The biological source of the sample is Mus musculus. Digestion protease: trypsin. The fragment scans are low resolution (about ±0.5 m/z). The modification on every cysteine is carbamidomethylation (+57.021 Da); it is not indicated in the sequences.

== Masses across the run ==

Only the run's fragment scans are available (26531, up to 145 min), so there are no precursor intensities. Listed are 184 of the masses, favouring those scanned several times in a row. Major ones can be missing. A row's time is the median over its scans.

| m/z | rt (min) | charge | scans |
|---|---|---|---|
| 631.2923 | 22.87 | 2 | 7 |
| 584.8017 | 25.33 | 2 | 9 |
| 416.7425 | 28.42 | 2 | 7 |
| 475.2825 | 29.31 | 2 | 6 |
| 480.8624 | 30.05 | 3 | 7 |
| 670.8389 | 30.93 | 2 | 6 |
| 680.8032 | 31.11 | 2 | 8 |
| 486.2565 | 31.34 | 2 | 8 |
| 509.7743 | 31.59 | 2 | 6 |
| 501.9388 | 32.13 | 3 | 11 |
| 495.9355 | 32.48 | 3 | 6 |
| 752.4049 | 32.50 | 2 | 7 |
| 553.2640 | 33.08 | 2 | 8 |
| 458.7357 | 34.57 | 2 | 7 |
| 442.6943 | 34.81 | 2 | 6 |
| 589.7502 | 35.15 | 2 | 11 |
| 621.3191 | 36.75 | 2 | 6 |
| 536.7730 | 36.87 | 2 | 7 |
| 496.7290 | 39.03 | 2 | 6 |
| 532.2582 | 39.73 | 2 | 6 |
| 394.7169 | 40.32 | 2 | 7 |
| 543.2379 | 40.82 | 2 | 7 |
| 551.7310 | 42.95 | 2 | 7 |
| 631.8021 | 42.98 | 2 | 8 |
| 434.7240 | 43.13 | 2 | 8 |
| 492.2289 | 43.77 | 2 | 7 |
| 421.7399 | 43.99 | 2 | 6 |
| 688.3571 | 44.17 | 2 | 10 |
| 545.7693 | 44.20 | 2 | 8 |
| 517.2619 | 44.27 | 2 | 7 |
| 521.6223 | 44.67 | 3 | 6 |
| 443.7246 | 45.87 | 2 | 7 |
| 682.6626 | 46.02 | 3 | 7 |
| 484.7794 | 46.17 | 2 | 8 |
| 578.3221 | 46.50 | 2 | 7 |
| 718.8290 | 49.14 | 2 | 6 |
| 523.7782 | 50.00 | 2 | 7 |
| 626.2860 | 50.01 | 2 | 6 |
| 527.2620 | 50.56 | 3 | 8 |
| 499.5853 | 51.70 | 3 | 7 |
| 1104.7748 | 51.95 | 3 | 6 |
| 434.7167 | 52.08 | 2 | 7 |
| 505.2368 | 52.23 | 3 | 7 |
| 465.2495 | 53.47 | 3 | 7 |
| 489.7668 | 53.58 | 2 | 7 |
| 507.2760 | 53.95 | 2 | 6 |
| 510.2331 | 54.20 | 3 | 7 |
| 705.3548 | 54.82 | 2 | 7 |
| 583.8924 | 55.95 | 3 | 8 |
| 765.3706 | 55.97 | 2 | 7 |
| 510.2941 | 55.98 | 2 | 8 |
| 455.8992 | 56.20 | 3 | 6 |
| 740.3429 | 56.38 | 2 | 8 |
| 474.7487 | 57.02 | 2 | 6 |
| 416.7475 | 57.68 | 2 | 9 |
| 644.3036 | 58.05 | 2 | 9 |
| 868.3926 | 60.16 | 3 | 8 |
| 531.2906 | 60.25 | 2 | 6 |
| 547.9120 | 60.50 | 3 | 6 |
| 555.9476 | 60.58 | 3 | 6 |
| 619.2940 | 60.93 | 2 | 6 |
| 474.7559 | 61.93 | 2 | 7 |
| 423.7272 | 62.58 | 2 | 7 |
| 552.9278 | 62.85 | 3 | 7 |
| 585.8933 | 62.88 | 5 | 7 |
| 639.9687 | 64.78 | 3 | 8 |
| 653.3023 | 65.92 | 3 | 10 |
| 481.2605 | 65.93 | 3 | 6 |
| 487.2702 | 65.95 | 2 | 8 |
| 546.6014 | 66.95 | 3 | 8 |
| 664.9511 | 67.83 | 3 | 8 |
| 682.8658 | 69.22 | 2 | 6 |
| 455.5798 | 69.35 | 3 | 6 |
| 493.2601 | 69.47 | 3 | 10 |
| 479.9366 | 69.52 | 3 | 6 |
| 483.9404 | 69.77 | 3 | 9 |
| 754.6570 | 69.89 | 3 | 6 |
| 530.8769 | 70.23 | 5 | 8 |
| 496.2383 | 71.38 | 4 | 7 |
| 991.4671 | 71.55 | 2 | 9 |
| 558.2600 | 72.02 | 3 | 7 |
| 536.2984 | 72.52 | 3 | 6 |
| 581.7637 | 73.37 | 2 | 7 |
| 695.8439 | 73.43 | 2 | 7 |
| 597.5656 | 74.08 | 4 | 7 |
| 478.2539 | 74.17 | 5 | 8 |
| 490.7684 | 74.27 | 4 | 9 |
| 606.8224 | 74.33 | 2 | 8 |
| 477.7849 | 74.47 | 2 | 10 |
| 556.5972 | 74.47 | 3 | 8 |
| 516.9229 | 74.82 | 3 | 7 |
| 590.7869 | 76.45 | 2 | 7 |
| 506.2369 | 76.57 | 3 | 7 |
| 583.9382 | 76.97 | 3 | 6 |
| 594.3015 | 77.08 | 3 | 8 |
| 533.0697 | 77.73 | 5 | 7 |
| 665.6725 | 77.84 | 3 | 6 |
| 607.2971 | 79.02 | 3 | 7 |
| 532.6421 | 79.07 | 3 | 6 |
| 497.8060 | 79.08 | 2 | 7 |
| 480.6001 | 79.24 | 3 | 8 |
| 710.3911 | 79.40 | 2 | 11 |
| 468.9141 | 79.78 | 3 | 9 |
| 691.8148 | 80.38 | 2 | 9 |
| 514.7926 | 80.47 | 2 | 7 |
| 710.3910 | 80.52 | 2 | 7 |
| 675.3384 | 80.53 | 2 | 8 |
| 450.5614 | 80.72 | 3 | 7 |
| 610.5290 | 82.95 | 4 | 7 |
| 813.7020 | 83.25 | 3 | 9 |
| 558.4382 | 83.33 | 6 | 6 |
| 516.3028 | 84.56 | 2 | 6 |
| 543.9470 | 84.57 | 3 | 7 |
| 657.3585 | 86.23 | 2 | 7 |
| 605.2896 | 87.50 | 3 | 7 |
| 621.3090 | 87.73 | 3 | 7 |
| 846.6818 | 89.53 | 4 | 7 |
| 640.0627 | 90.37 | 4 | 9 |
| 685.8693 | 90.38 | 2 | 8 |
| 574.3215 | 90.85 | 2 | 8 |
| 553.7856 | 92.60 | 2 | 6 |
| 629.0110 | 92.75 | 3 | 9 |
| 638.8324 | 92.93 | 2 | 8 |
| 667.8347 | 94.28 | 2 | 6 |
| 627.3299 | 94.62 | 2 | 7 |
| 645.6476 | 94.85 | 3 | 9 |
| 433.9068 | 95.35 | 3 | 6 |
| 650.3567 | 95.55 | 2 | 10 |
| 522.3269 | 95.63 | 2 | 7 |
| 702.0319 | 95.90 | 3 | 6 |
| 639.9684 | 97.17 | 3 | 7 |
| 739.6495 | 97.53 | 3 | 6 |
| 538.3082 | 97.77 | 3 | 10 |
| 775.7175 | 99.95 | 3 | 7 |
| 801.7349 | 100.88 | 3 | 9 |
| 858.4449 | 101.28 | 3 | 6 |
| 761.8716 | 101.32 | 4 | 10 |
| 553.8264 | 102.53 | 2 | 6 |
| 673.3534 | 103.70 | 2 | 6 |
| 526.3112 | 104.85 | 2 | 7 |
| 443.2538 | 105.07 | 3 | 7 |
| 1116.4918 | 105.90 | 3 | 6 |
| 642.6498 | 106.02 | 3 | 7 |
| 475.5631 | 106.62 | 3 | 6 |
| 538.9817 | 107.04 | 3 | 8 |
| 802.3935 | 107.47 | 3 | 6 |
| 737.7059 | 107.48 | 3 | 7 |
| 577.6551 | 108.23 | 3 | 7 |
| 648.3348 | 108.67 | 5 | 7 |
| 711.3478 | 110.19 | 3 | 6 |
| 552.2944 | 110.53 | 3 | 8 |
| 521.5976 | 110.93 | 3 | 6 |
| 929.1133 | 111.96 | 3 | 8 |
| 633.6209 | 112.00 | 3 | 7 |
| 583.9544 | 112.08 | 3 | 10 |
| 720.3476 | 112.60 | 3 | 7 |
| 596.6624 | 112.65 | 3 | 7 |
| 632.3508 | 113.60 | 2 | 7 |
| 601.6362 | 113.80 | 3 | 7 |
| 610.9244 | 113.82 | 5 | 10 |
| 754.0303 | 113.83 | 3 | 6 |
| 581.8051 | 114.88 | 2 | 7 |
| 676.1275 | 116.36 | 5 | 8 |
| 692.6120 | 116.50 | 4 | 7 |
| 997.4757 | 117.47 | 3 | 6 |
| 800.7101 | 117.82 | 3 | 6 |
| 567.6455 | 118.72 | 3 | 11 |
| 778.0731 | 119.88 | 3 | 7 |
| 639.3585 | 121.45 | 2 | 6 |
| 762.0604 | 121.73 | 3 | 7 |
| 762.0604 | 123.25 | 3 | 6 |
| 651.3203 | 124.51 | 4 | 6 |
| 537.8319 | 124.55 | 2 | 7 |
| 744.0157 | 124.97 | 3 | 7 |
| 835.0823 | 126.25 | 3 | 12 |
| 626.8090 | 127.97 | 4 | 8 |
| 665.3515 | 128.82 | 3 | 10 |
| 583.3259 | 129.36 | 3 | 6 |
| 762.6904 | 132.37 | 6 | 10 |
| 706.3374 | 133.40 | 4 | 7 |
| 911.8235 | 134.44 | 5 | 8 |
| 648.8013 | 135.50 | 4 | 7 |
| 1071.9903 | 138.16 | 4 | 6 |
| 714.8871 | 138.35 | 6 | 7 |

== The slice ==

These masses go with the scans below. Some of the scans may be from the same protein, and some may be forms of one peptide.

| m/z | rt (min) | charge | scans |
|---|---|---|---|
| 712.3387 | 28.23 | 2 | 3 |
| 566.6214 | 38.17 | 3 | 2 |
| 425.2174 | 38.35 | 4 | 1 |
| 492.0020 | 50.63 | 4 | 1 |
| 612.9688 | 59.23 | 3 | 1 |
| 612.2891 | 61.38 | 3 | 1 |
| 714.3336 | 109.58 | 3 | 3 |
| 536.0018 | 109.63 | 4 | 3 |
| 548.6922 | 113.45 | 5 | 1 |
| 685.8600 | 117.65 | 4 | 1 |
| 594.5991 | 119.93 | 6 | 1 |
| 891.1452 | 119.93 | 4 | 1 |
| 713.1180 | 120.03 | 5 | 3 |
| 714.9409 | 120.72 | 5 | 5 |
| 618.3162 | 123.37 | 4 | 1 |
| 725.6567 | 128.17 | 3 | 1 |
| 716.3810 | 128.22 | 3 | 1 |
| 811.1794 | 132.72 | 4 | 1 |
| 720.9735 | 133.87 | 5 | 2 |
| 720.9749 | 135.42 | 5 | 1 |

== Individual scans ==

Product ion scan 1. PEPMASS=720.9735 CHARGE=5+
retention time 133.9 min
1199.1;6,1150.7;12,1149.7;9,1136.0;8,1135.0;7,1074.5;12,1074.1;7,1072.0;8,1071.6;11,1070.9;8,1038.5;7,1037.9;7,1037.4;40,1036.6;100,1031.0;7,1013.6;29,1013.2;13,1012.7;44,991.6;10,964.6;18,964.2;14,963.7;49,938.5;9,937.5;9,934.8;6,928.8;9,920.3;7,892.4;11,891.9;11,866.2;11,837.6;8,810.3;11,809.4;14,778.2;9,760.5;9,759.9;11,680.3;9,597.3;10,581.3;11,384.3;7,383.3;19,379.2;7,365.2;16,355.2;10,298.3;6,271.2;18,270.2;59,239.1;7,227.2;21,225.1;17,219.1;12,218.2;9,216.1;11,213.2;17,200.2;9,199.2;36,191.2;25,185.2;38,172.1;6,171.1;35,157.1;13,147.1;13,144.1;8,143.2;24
Likeliest peptide: GLVLIAFSQYLQKCSYDEHAKLVQEVTDFAK
Probability: 99%
Explained peaks:
ion	m/z
a2	143.2
y1	147.1
b2	171.1
y2	218.2
b3	270.2
a4	355.2
y3	365.2
b4	383.3
b4 isotope	384.3
y5	581.3
y6	680.3
y7	809.4
y8	937.5
y9	1036.6
y18^2	1070.9
b10-18	1074.5
y19^2	1135.0
y10	1149.7
y20^2	1199.1

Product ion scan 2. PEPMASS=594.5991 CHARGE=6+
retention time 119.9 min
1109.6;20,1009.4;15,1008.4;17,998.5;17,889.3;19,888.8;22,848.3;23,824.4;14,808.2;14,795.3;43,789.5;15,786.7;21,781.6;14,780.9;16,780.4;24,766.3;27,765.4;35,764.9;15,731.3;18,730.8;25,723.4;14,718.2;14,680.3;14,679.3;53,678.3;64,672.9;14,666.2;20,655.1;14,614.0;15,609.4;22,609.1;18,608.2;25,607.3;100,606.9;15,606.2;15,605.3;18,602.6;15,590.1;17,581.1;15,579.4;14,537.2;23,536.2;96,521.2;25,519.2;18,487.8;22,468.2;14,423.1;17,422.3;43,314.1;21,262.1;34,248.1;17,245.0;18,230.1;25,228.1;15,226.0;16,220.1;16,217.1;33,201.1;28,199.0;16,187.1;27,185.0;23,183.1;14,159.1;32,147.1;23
Likeliest peptide: CSYDEHAKLVQEVTDFAKTCVADESAANCDK picked at isotope +1
Probability: 99%
Explained peaks:
ion	m/z
y1	147.1
a2	220.1
b2-18	230.1
b2	248.1
y2	262.1
y3	422.3
y4-17	519.2
y4	536.2
y4 isotope	537.2
b10^2	602.6
y5	607.3
y5 isotope	608.2
b5	655.1
y6	678.3
y7	765.4
b13^2	780.4
b20^3	795.3
y9	1009.4

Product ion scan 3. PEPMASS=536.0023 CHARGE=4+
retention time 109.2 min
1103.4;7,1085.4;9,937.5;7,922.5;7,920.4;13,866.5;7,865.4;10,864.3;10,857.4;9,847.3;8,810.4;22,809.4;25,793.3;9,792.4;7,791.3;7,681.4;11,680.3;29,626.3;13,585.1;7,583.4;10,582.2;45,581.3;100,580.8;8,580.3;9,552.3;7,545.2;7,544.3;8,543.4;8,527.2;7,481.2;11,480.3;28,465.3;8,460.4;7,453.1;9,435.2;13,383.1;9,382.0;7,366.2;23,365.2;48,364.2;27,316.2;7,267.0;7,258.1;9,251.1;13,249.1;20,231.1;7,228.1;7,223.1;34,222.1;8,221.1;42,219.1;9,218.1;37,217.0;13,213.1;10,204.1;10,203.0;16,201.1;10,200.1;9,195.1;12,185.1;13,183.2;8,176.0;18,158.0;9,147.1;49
Likeliest peptide: no reliable match

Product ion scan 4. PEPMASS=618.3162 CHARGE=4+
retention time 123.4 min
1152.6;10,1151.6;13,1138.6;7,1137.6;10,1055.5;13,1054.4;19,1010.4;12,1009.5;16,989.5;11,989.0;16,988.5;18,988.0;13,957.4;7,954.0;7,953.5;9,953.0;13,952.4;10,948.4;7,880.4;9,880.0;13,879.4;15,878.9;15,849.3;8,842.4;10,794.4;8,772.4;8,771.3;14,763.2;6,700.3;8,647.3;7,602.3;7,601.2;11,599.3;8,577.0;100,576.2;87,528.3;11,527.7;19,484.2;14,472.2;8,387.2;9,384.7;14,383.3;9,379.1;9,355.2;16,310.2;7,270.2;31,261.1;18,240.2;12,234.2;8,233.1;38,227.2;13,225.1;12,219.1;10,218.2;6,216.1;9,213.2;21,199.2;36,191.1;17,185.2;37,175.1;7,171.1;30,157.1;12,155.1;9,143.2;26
Against scan 1, this peptide measures about 1130.60 Da lighter. Shared peaks include scan 1's b2, b3, b4 and y2.
Likeliest peptide: GLVLIAFSQYLQKCSYDEHAK
Probability: 99%
Explained peaks:
ion	m/z
a2	143.2
b2	171.1
y2	218.2
b3	270.2
y3	355.2
b4	383.3
y4	484.2
y5	599.3
y12^2	771.3
y7	849.3
y14^2	878.9
y15^2	952.4
y16^2	988.0
y8	1009.5
y8 isotope	1010.4
y9	1137.6
y9 isotope	1138.6

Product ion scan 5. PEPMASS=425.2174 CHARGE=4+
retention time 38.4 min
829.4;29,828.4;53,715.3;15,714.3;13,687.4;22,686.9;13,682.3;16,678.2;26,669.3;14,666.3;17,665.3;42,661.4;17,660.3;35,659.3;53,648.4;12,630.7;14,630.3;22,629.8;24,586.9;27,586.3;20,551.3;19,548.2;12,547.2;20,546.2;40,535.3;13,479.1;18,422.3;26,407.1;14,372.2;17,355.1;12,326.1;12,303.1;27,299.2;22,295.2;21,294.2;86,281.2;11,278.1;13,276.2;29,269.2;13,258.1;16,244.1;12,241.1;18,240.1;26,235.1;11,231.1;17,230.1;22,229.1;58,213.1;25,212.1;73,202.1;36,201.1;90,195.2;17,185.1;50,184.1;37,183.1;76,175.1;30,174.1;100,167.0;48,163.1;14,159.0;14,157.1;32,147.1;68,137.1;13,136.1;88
Likeliest peptide: IDPNSGGTKYNEKFK
Probability: 99%
Explained peaks:
ion	m/z
immonium Y	136.1
y1	147.1
a2	201.1
b2	229.1
y2-18 or y4^2	276.2
y2	294.2
b3	326.1
y3	422.3
y4	551.3
y10^2	586.3
y11^2 or b12-18^2	629.8
y5-17	648.4
y5	665.3
y5 isotope	666.3
y12^2	686.9
y6	828.4
y6 isotope	829.4

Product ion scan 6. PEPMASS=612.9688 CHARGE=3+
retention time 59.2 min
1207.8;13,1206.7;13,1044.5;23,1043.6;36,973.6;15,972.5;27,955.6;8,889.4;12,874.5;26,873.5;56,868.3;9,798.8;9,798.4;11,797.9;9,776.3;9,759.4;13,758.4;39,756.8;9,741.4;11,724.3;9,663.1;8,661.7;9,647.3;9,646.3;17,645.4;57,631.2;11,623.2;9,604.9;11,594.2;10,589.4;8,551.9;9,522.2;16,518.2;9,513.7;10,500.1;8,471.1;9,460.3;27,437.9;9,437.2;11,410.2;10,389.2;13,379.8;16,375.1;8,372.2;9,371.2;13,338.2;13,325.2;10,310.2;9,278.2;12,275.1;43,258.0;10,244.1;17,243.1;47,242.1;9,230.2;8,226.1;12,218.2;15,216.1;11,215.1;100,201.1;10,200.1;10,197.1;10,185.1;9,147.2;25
Likeliest peptide: LENCNYAVDLGKNQAK
Probability: 99%
Explained peaks:
ion	m/z
y1	147.2
a2	215.1
y2	218.2
y4^2	230.2
b2	243.1
y7^2	379.8
y8^2	437.2
y4	460.3
y10^2	522.2
b5	631.2
y6	645.4
y6 isotope	646.3
y7	758.4
y7 isotope	759.4
b6-18	776.3
y14^2	798.4
y8	873.5
y8 isotope	874.5
y9-17	955.6
y9	972.5
y9 isotope	973.6
y10	1043.6
y10 isotope	1044.5
y11	1206.7

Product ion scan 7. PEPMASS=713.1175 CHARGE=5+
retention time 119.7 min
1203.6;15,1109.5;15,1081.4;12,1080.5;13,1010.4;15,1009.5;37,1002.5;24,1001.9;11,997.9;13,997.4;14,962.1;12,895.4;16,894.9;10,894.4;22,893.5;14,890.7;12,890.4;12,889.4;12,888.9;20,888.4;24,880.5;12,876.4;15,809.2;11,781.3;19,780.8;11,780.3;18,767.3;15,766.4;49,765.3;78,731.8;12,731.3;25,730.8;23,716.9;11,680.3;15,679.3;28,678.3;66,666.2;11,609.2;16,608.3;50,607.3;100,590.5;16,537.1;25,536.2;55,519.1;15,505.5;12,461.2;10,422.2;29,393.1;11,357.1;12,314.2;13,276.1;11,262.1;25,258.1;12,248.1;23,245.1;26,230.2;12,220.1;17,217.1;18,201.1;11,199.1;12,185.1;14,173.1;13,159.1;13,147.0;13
Likeliest peptide: CSYDEHAKLVQEVTDFAKTCVADESAANCDK
Probability: 99%
Explained peaks:
ion	m/z
y1	147.0
a2	220.1
b2	248.1
y2	262.1
y3	422.2
y4	536.2
y4 isotope	537.1
y5	607.3
y5 isotope	608.3
b11^2	666.2
y6	678.3
y6 isotope	679.3
b12^2	730.8
y7	765.3
y7 isotope	766.4
y8-18	876.4
b15^2	888.4
y8	894.4
b16^2	962.1
b17^2	997.4
y18^2	1001.9
y9	1009.5
y9 isotope	1010.4
y10	1080.5
b10	1203.6

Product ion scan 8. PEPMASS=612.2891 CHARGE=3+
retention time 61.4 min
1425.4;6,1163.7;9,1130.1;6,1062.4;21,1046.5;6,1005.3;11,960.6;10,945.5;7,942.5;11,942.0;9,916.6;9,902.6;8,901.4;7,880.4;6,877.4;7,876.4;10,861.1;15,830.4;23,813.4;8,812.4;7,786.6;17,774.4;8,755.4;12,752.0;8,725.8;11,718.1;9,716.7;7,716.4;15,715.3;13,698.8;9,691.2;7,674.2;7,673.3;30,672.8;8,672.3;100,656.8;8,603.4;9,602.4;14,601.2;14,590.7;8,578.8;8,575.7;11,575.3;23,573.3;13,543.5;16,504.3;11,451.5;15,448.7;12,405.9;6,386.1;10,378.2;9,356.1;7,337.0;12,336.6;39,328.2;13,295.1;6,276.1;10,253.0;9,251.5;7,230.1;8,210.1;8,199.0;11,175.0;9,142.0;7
Likeliest peptide: no reliable match

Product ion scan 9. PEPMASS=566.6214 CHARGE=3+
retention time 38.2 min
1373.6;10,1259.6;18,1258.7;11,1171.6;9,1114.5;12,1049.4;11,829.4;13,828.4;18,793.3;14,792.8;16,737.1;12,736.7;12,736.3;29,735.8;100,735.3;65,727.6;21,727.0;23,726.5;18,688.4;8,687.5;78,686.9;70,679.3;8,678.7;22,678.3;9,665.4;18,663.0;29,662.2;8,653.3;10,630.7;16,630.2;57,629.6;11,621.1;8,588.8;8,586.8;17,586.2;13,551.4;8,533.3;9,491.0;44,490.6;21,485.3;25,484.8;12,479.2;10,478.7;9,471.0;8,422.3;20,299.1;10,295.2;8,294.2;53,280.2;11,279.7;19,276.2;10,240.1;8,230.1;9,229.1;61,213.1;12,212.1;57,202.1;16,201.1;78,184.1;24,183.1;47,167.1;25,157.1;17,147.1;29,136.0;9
Same neutral mass as scan 5, in a different charge state and at about the same time. Shared peaks include scan 5's y1, y2, y3, y4, y5, y6, y10^2 and y12^2.
Likeliest peptide: IDPNSGGTKYNEKFK
Probability: 99%
Explained peaks:
ion	m/z
immonium Y	136.0
y1	147.1
a2	201.1
b2	229.1
y2-18 or y4^2	276.2
y2	294.2
y3	422.3
y7^2	479.2
y13^3	491.0
y4-18	533.3
y4	551.4
y10^2	586.8
y11^2	630.2
y5	665.4
y12^2	686.9
y13^2	735.8
y14^2	792.8
y6	828.4
y9	1114.5
y10	1171.6
y11	1258.7

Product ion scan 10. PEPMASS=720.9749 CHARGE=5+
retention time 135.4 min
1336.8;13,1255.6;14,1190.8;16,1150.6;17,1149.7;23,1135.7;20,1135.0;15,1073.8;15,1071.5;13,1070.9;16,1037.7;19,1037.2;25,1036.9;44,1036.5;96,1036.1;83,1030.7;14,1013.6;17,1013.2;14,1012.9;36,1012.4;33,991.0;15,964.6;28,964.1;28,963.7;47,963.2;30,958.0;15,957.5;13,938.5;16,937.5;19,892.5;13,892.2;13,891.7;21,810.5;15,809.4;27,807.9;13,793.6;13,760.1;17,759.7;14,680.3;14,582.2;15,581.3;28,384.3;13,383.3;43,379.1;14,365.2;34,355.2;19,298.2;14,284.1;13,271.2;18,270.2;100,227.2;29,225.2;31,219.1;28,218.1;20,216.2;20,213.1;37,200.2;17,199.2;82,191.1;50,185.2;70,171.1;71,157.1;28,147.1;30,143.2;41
The same precursor as scan 1, but 2 min later. The peaks in common include scan 1's y5, y6, y7, y8, y9, y10, y18^2 and y19^2.
Likeliest peptide: GLVLIAFSQYLQKCSYDEHAKLVQEVTDFAK
Probability: 99%
Explained peaks:
ion	m/z
a2	143.2
y1	147.1
b2	171.1
y2	218.1
b3	270.2
a4	355.2
y3	365.2
b4	383.3
b4 isotope	384.3
y5	581.3
y6	680.3
y14^2	807.9
y7	809.4
y7 isotope	810.5
y22^3	891.7
y8	937.5
y24^3	963.2
y25^3	1012.4
y26^3	1036.1
y9	1036.5
y18^2	1070.9
y19^2	1135.0
y10	1149.7
y10 isotope	1150.6
y21^2	1255.6
y22^2	1336.8

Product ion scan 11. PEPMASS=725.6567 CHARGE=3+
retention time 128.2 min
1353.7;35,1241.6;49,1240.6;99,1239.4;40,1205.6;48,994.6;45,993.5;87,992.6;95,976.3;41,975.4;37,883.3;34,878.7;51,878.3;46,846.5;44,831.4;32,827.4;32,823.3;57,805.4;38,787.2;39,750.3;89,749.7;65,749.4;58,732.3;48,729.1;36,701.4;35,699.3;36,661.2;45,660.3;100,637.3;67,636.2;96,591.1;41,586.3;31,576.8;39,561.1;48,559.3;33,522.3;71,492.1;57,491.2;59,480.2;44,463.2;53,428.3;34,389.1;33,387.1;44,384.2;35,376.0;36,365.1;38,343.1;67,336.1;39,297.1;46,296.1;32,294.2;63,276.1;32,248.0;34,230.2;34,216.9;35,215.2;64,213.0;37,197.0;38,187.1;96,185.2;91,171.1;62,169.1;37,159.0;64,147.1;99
Likeliest peptide: VDTDGN(deam)GYISCNELNDLFK
Probability: 95%
Explained peaks:
ion	m/z
y1	147.1
a2	187.1
b2	215.2
y2	294.2
y4	522.3
y9^2	576.8
y5	636.2
b7	660.3
b7 isotope	661.2
y6	749.4
y13^2	787.2
b8	823.3
b15^2	827.4
y7	878.7
y8	992.6
y10	1239.4

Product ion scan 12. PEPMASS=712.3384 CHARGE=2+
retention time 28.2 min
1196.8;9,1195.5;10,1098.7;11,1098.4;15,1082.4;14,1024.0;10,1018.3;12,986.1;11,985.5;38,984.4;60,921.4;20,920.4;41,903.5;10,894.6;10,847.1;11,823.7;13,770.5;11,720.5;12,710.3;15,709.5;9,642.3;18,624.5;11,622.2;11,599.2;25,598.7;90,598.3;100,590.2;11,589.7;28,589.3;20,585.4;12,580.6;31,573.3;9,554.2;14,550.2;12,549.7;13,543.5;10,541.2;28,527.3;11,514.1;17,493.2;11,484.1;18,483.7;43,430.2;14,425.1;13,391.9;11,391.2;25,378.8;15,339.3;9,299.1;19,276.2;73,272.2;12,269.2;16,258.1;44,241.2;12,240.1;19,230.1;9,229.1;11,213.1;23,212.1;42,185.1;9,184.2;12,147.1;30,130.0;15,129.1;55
Against scan 5, this peptide measures about 274.18 Da lighter. The peaks in common include scan 5's b2 and y1. Shifted by that mass: that scan's y5 to 391.2 (y3 here), y6 to 554.2 (y4 here).
Likeliest peptide: IDPNSGGTKYN(deam)EK
Probability: 99%
Explained peaks:
ion	m/z
y1-18	129.1
y1	147.1
b2	229.1
y2-18	258.1
y2	276.2
y3	391.2
b5	527.3
y4	554.2
y11^2	598.3
y9	984.4
y9 isotope	985.5
y10	1098.4
y11	1195.5

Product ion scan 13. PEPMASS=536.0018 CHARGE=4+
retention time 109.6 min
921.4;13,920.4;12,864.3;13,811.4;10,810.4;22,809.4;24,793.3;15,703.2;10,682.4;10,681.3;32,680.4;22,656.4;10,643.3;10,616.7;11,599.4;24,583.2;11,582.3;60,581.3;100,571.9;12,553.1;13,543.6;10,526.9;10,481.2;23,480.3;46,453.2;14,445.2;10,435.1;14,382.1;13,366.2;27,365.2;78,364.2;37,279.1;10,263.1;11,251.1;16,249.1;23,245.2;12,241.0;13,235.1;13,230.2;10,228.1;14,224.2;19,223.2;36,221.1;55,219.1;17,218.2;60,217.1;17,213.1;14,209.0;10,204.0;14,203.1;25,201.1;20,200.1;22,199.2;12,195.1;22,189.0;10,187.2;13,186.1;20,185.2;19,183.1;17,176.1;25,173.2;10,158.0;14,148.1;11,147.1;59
Likeliest peptide: not identified

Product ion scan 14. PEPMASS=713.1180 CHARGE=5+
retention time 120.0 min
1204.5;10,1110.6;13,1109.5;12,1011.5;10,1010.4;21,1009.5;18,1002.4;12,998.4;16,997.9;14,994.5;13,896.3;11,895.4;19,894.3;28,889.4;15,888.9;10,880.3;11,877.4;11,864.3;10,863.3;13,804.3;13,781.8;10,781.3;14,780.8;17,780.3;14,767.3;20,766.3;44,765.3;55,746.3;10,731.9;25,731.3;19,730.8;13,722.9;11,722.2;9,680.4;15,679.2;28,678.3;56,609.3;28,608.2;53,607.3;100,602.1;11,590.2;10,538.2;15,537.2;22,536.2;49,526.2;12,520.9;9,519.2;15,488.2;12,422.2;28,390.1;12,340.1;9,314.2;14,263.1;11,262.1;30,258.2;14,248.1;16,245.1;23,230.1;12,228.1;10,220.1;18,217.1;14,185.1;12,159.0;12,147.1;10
The same precursor as scan 7 and at about the same time. The peaks in common include scan 7's y2, y3, y4, y5, y6, y7, y8 and y9.
Likeliest peptide: CSYDEHAKLVQEVTDFAKTCVADESAANCDK
Probability: 99%
Explained peaks:
ion	m/z
y1	147.1
a2	220.1
b2-18	230.1
b2	248.1
y2	262.1
y3	422.2
y4-17	519.2
b4	526.2
y4	536.2
y4 isotope	537.2
y5-17 or y11^2	590.2
y5	607.3
y5 isotope	608.2
y6	678.3
y6 isotope	679.2
b12^2	730.8
y7	765.3
b7	863.3
y8	894.3
y8 isotope	895.4
b17^2	997.9
y18^2	1002.4
y9	1009.5

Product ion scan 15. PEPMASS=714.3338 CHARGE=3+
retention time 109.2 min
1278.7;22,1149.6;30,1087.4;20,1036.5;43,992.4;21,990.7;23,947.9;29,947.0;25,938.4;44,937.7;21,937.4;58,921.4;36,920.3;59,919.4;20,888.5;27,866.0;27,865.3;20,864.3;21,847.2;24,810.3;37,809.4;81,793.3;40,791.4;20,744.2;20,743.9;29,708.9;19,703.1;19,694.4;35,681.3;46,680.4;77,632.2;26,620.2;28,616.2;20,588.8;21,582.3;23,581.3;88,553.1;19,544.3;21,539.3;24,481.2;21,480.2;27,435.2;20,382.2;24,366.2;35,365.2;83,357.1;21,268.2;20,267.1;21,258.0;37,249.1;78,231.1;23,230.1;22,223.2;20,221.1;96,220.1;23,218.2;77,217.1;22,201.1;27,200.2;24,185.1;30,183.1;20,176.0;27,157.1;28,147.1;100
Likeliest peptide: none found

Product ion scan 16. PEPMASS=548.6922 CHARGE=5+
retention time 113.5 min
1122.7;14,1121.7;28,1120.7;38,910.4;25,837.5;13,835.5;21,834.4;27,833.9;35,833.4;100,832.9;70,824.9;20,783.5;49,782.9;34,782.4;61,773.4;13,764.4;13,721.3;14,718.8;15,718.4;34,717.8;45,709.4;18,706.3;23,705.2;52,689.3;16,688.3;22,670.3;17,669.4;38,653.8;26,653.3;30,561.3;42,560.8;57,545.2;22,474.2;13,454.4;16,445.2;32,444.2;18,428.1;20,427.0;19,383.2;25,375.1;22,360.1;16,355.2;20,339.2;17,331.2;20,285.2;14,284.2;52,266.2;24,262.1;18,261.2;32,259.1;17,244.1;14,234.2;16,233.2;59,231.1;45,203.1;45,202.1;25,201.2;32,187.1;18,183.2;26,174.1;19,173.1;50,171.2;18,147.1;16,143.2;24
Likeliest peptide: IFNSGADLSGITEENAPLKLSQAVHK
Probability: 99%
Explained peaks:
ion	m/z
y1	147.1
a2	233.2
b2	261.2
y2-18	266.2
y2	284.2
b3	375.1
y3	383.2
b4-18	444.2
b4-17	445.2
y4	454.4
prec-18^5	545.2
b13^2	653.3
y6	669.4
y6 isotope	670.3
b7-17	688.3
b7	705.2
b7 isotope	706.3
b14^2 or y13^2	717.8
y14-18^2	773.4
y14^2	782.9
y15^2	833.4
y8	910.4
y10	1120.7
y10 isotope	1121.7

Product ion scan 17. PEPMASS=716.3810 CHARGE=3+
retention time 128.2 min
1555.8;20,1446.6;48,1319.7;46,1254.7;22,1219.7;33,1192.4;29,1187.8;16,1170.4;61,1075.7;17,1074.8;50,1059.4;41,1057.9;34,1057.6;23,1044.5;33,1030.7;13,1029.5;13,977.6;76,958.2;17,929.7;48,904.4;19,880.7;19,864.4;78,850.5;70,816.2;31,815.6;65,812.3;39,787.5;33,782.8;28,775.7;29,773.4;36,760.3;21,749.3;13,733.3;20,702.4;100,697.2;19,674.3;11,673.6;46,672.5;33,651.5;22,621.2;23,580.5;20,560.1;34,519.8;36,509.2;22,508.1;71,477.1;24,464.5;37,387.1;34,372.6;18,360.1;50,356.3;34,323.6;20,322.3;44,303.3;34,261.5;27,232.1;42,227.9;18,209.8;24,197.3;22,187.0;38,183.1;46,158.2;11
Likeliest peptide: MRIGDELLEINNQILYGR
Probability: 99%
Explained peaks:
ion	m/z
y1-17	158.2
y2	232.1
y4	508.1
y4 isotope	509.2
y5	621.2
a6	674.3
b6	702.4
y6	749.3
b7	815.6
y8	977.6
b9	1057.6
y10	1219.7

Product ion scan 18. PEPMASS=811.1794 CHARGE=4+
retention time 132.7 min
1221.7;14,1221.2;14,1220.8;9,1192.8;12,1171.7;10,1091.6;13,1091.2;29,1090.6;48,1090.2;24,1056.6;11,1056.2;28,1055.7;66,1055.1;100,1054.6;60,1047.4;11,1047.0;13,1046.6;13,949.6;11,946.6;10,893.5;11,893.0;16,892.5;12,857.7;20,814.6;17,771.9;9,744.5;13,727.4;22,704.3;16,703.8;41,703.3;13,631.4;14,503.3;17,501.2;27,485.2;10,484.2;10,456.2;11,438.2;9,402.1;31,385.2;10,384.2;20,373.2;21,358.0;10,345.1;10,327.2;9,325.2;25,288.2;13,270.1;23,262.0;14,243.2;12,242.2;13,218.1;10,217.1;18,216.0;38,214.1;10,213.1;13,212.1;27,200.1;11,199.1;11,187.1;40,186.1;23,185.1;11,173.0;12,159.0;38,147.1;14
Likeliest peptide: DATNVGDEGGFAPNILENKEALELLKTAIAK
Probability: 98%
Explained peaks:
ion	m/z
y1	147.1
a2	159.0
b2	187.1
y2	218.1
b3-18	270.1
b3	288.2
b4-18 or y4-18	384.2
b4	402.1
b5-17	484.2
b5	501.2
y5	503.3
y6	631.4
y19^3	703.8
y20^3 or y7-17	727.4
y7	744.5
y8	857.7
y16^2	893.0
y19^2	1054.6
y20^2	1090.6
y23^2	1220.8

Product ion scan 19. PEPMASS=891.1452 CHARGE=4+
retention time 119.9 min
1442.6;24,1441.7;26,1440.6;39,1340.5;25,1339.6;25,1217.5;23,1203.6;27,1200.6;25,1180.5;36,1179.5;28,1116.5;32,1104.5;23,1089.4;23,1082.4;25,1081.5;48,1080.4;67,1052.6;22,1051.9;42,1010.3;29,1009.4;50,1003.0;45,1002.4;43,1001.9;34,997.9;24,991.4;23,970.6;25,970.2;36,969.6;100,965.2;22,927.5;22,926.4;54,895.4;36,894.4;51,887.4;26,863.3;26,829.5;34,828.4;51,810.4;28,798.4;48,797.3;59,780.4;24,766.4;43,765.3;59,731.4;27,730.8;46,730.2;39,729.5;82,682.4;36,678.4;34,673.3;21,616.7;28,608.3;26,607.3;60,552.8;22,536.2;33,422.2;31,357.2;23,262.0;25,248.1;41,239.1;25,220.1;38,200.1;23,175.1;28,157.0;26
The same neutral mass as scan 7, at another charge and at about the same time. Recurring here: that scan's y4, y5, y6, y7, y8, y9, y10 and y18^2.
Likeliest peptide: CSYDEHAKLVQEVTDFAKTCVADESAANCDK
Probability: 99%
Explained peaks:
ion	m/z
a2	220.1
b2	248.1
y2	262.0
y3	422.2
y4	536.2
b9^2	552.8
y5	607.3
y5 isotope	608.3
y6	678.4
b12^2	730.8
y7	765.3
b13^2	780.4
b21^3	828.4
b7	863.3
y8	894.4
y8 isotope	895.4
b8	991.4
b17^2	997.9
y18^2	1002.4
y9	1009.4
y9 isotope	1010.3
y19^2	1051.9
b18-18^2	1052.6
y10	1080.4
y10 isotope	1081.5
b9	1104.5
y20^2	1116.5
y11	1179.5
b10	1203.6
y12	1339.6
y12 isotope	1340.5
y13	1440.6
y13 isotope	1441.7

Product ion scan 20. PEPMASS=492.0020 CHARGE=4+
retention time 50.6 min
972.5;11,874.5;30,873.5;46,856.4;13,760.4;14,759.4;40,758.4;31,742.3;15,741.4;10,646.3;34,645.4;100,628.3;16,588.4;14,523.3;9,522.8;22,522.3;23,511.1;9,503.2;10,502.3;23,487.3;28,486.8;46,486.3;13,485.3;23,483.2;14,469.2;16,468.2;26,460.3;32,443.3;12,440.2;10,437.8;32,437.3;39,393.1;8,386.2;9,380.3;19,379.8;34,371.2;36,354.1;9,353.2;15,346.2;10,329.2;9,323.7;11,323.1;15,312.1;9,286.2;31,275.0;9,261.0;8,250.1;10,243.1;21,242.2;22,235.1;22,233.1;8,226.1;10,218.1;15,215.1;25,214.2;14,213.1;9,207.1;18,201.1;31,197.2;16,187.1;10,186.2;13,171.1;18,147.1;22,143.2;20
Against scan 6, this peptide measures about 128.09 Da heavier. The peaks in common include that scan's y4, y6, y7, y7^2, y8, y8^2, y9 and y10^2. Shifted by that mass: that scan's b2 to 371.2 (b3 here), b5 to 759.4 (b6 here).
Likeliest peptide: KLENCNYAVDLGKNQAK
Probability: 99%
Explained peaks:
ion	m/z
y1	147.1
b3^2	186.2
y2-17	201.1
a2	214.2
y2	218.1
b2	242.2
b5^2 or y6^2	323.1
y3-17	329.2
y3	346.2
b3-18	353.2
b3	371.2
y7^2	379.8
y8^2	437.3
y4-17	443.3
y4	460.3
b4-17	468.2
b4	485.3
y9^2	486.8
y10^2	522.3
y5	588.4
b5-17 or y6-17	628.3
y6	645.4
y6 isotope	646.3
b6-17	742.3
y7	758.4
b6	759.4
b6 isotope	760.4
y8	873.5
y9	972.5

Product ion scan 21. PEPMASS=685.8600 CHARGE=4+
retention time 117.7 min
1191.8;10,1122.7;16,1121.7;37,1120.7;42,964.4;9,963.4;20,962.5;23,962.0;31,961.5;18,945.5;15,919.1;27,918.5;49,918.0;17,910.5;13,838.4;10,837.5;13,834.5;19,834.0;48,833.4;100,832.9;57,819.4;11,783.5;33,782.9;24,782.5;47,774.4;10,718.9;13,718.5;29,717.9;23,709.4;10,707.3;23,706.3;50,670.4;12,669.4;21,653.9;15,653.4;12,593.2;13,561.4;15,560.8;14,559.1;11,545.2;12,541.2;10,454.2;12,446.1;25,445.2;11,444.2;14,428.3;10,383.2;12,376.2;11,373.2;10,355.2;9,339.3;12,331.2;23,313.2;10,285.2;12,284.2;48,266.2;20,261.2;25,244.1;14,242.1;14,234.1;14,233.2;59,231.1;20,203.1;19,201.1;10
Relative to scan 16, the neutral mass is about 0.99 Da heavier. Recurring here: that scan's b2, y2, y3, y4, y6, y8, y10 and y15^2.
Likeliest peptide: IFN(deam)SGADLSGITEENAPLKLSQAVHK
Probability: 90%
Explained peaks:
ion	m/z
a2	233.2
b2	261.2
y2-18	266.2
y2	284.2
b3	376.2
y3	383.2
y4	454.2
y10^2	560.8
y12^2	653.4
y6	669.4
y6 isotope	670.4
b7	706.3
b7 isotope	707.3
y7	782.5
b8	819.4
y15^2	833.4
y8	910.5
y17^2	918.5
b10-18	945.5
y18^2	962.0
y10	1120.7
y10 isotope	1121.7
y11	1191.8

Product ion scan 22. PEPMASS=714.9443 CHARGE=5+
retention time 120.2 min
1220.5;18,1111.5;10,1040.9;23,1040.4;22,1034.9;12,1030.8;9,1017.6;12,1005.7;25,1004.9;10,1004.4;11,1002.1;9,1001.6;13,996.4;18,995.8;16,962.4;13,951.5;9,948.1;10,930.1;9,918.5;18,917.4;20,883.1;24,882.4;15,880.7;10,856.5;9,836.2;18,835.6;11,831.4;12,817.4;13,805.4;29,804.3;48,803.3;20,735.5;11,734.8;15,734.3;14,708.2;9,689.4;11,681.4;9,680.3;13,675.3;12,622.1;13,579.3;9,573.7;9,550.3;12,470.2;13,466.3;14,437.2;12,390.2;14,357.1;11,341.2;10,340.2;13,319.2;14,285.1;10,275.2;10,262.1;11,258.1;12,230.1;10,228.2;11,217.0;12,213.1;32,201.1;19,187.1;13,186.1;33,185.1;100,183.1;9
Likeliest peptide: LVQEVTDFAKTCVADESAANCDKSLHTLFGDK picked at isotope +1
Probability: 98%
Explained peaks:
ion	m/z
a2	185.1
b2	213.1
y2	262.1
y3	319.2
y4	466.3
b4	470.2
y5	579.3
y6	680.3
y7	817.4
y23^3	856.5
y16^2	882.4
y18^2	1004.4
y9	1017.6
y19^2	1040.4
y22^2	1220.5

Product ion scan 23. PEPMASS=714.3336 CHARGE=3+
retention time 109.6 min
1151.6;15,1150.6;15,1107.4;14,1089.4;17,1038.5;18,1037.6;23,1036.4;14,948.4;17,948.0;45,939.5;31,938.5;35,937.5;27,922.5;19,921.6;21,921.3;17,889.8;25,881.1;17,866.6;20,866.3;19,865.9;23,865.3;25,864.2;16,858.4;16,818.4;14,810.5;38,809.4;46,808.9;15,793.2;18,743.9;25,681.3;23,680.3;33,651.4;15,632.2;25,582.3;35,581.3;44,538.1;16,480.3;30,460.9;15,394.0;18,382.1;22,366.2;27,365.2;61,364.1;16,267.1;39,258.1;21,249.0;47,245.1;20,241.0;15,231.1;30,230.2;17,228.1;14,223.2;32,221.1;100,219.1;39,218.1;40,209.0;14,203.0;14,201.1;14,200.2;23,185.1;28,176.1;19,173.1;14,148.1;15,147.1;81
Against scan 1, this peptide measures about 1459.85 Da lighter. Recurring here: that scan's y1, y2, y3, y5, y6 and y7.
Likeliest peptide: CSYDEHAKLVQ(deam)EVTDFAK
Probability: 85%
Explained peaks:
ion	m/z
y1	147.1
y2	218.1
y3	365.2
y4	480.3
y5	581.3
y16^3	632.2
y6	680.3
y13^2	743.9
y14^2	808.9
y7	809.4
y15^2	865.9
y8	938.5
y16^2	948.0
y9	1037.6
y9 isotope	1038.5
y10	1150.6

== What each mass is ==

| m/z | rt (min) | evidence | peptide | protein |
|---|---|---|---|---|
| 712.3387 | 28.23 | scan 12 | IDPNSGGTKYN(deam)EK | Ighv1-72 (or a close relative) |
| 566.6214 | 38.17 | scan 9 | IDPNSGGTKYNEKFK | Ighv1-72 (or a close relative) |
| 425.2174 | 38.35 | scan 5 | IDPNSGGTKYNEKFK | Ighv1-72 (or a close relative) |
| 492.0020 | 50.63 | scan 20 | KLENCNYAVDLGKNQAK | Lcp1 |
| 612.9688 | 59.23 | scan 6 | LENCNYAVDLGKNQAK | Lcp1 |
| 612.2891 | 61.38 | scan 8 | unknown | - |
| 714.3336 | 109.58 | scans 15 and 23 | CSYDEHAKLVQ(deam)EVTDFAK | Alb |
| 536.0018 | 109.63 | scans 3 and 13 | unknown | - |
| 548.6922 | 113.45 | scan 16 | IFNSGADLSGITEENAPLKLSQAVHK | Serpina1e |
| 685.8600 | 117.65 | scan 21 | IFN(deam)SGADLSGITEENAPLKLSQAVHK | Serpina1e |
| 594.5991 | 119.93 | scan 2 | CSYDEHAKLVQEVTDFAKTCVADESAANCDK picked at isotope +1 | Alb |
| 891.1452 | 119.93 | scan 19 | CSYDEHAKLVQEVTDFAKTCVADESAANCDK | Alb |
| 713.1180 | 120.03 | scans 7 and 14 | CSYDEHAKLVQEVTDFAKTCVADESAANCDK | Alb |
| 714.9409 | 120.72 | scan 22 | LVQEVTDFAKTCVADESAANCDKSLHTLFGDK picked at isotope +1 | Alb |
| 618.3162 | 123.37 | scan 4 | GLVLIAFSQYLQKCSYDEHAK | Alb |
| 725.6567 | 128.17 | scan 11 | VDTDGN(deam)GYISCNELNDLFK | Lcp1 |
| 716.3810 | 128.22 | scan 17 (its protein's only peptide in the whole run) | MRIGDELLEINNQILYGR | Patj (rests on one peptide) |
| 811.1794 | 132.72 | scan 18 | DATNVGDEGGFAPNILENKEALELLKTAIAK | Eno1 |
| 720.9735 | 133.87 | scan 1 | GLVLIAFSQYLQKCSYDEHAKLVQEVTDFAK | Alb |
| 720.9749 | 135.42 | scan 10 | GLVLIAFSQYLQKCSYDEHAKLVQEVTDFAK | Alb |

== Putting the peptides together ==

- Scans 1, 2, 4, 7, 10, 14, 19, 22 and 23: 5 peptides of Albumin (Alb, P07724). These scans cover residues 45-97 of its 608 residues.
- Scans 5, 9 and 12: 2 peptides of Ig heavy chain V region 1-72 (Ighv1-72, P06328). These scans cover residues 70-84 of its 117 residues. Each could also come from a close relative.
- Scans 6, 11 and 20: 3 peptides of Plastin-2 (Lcp1, Q61233). These scans cover residues 21-39 and 456-472 of its 627 residues.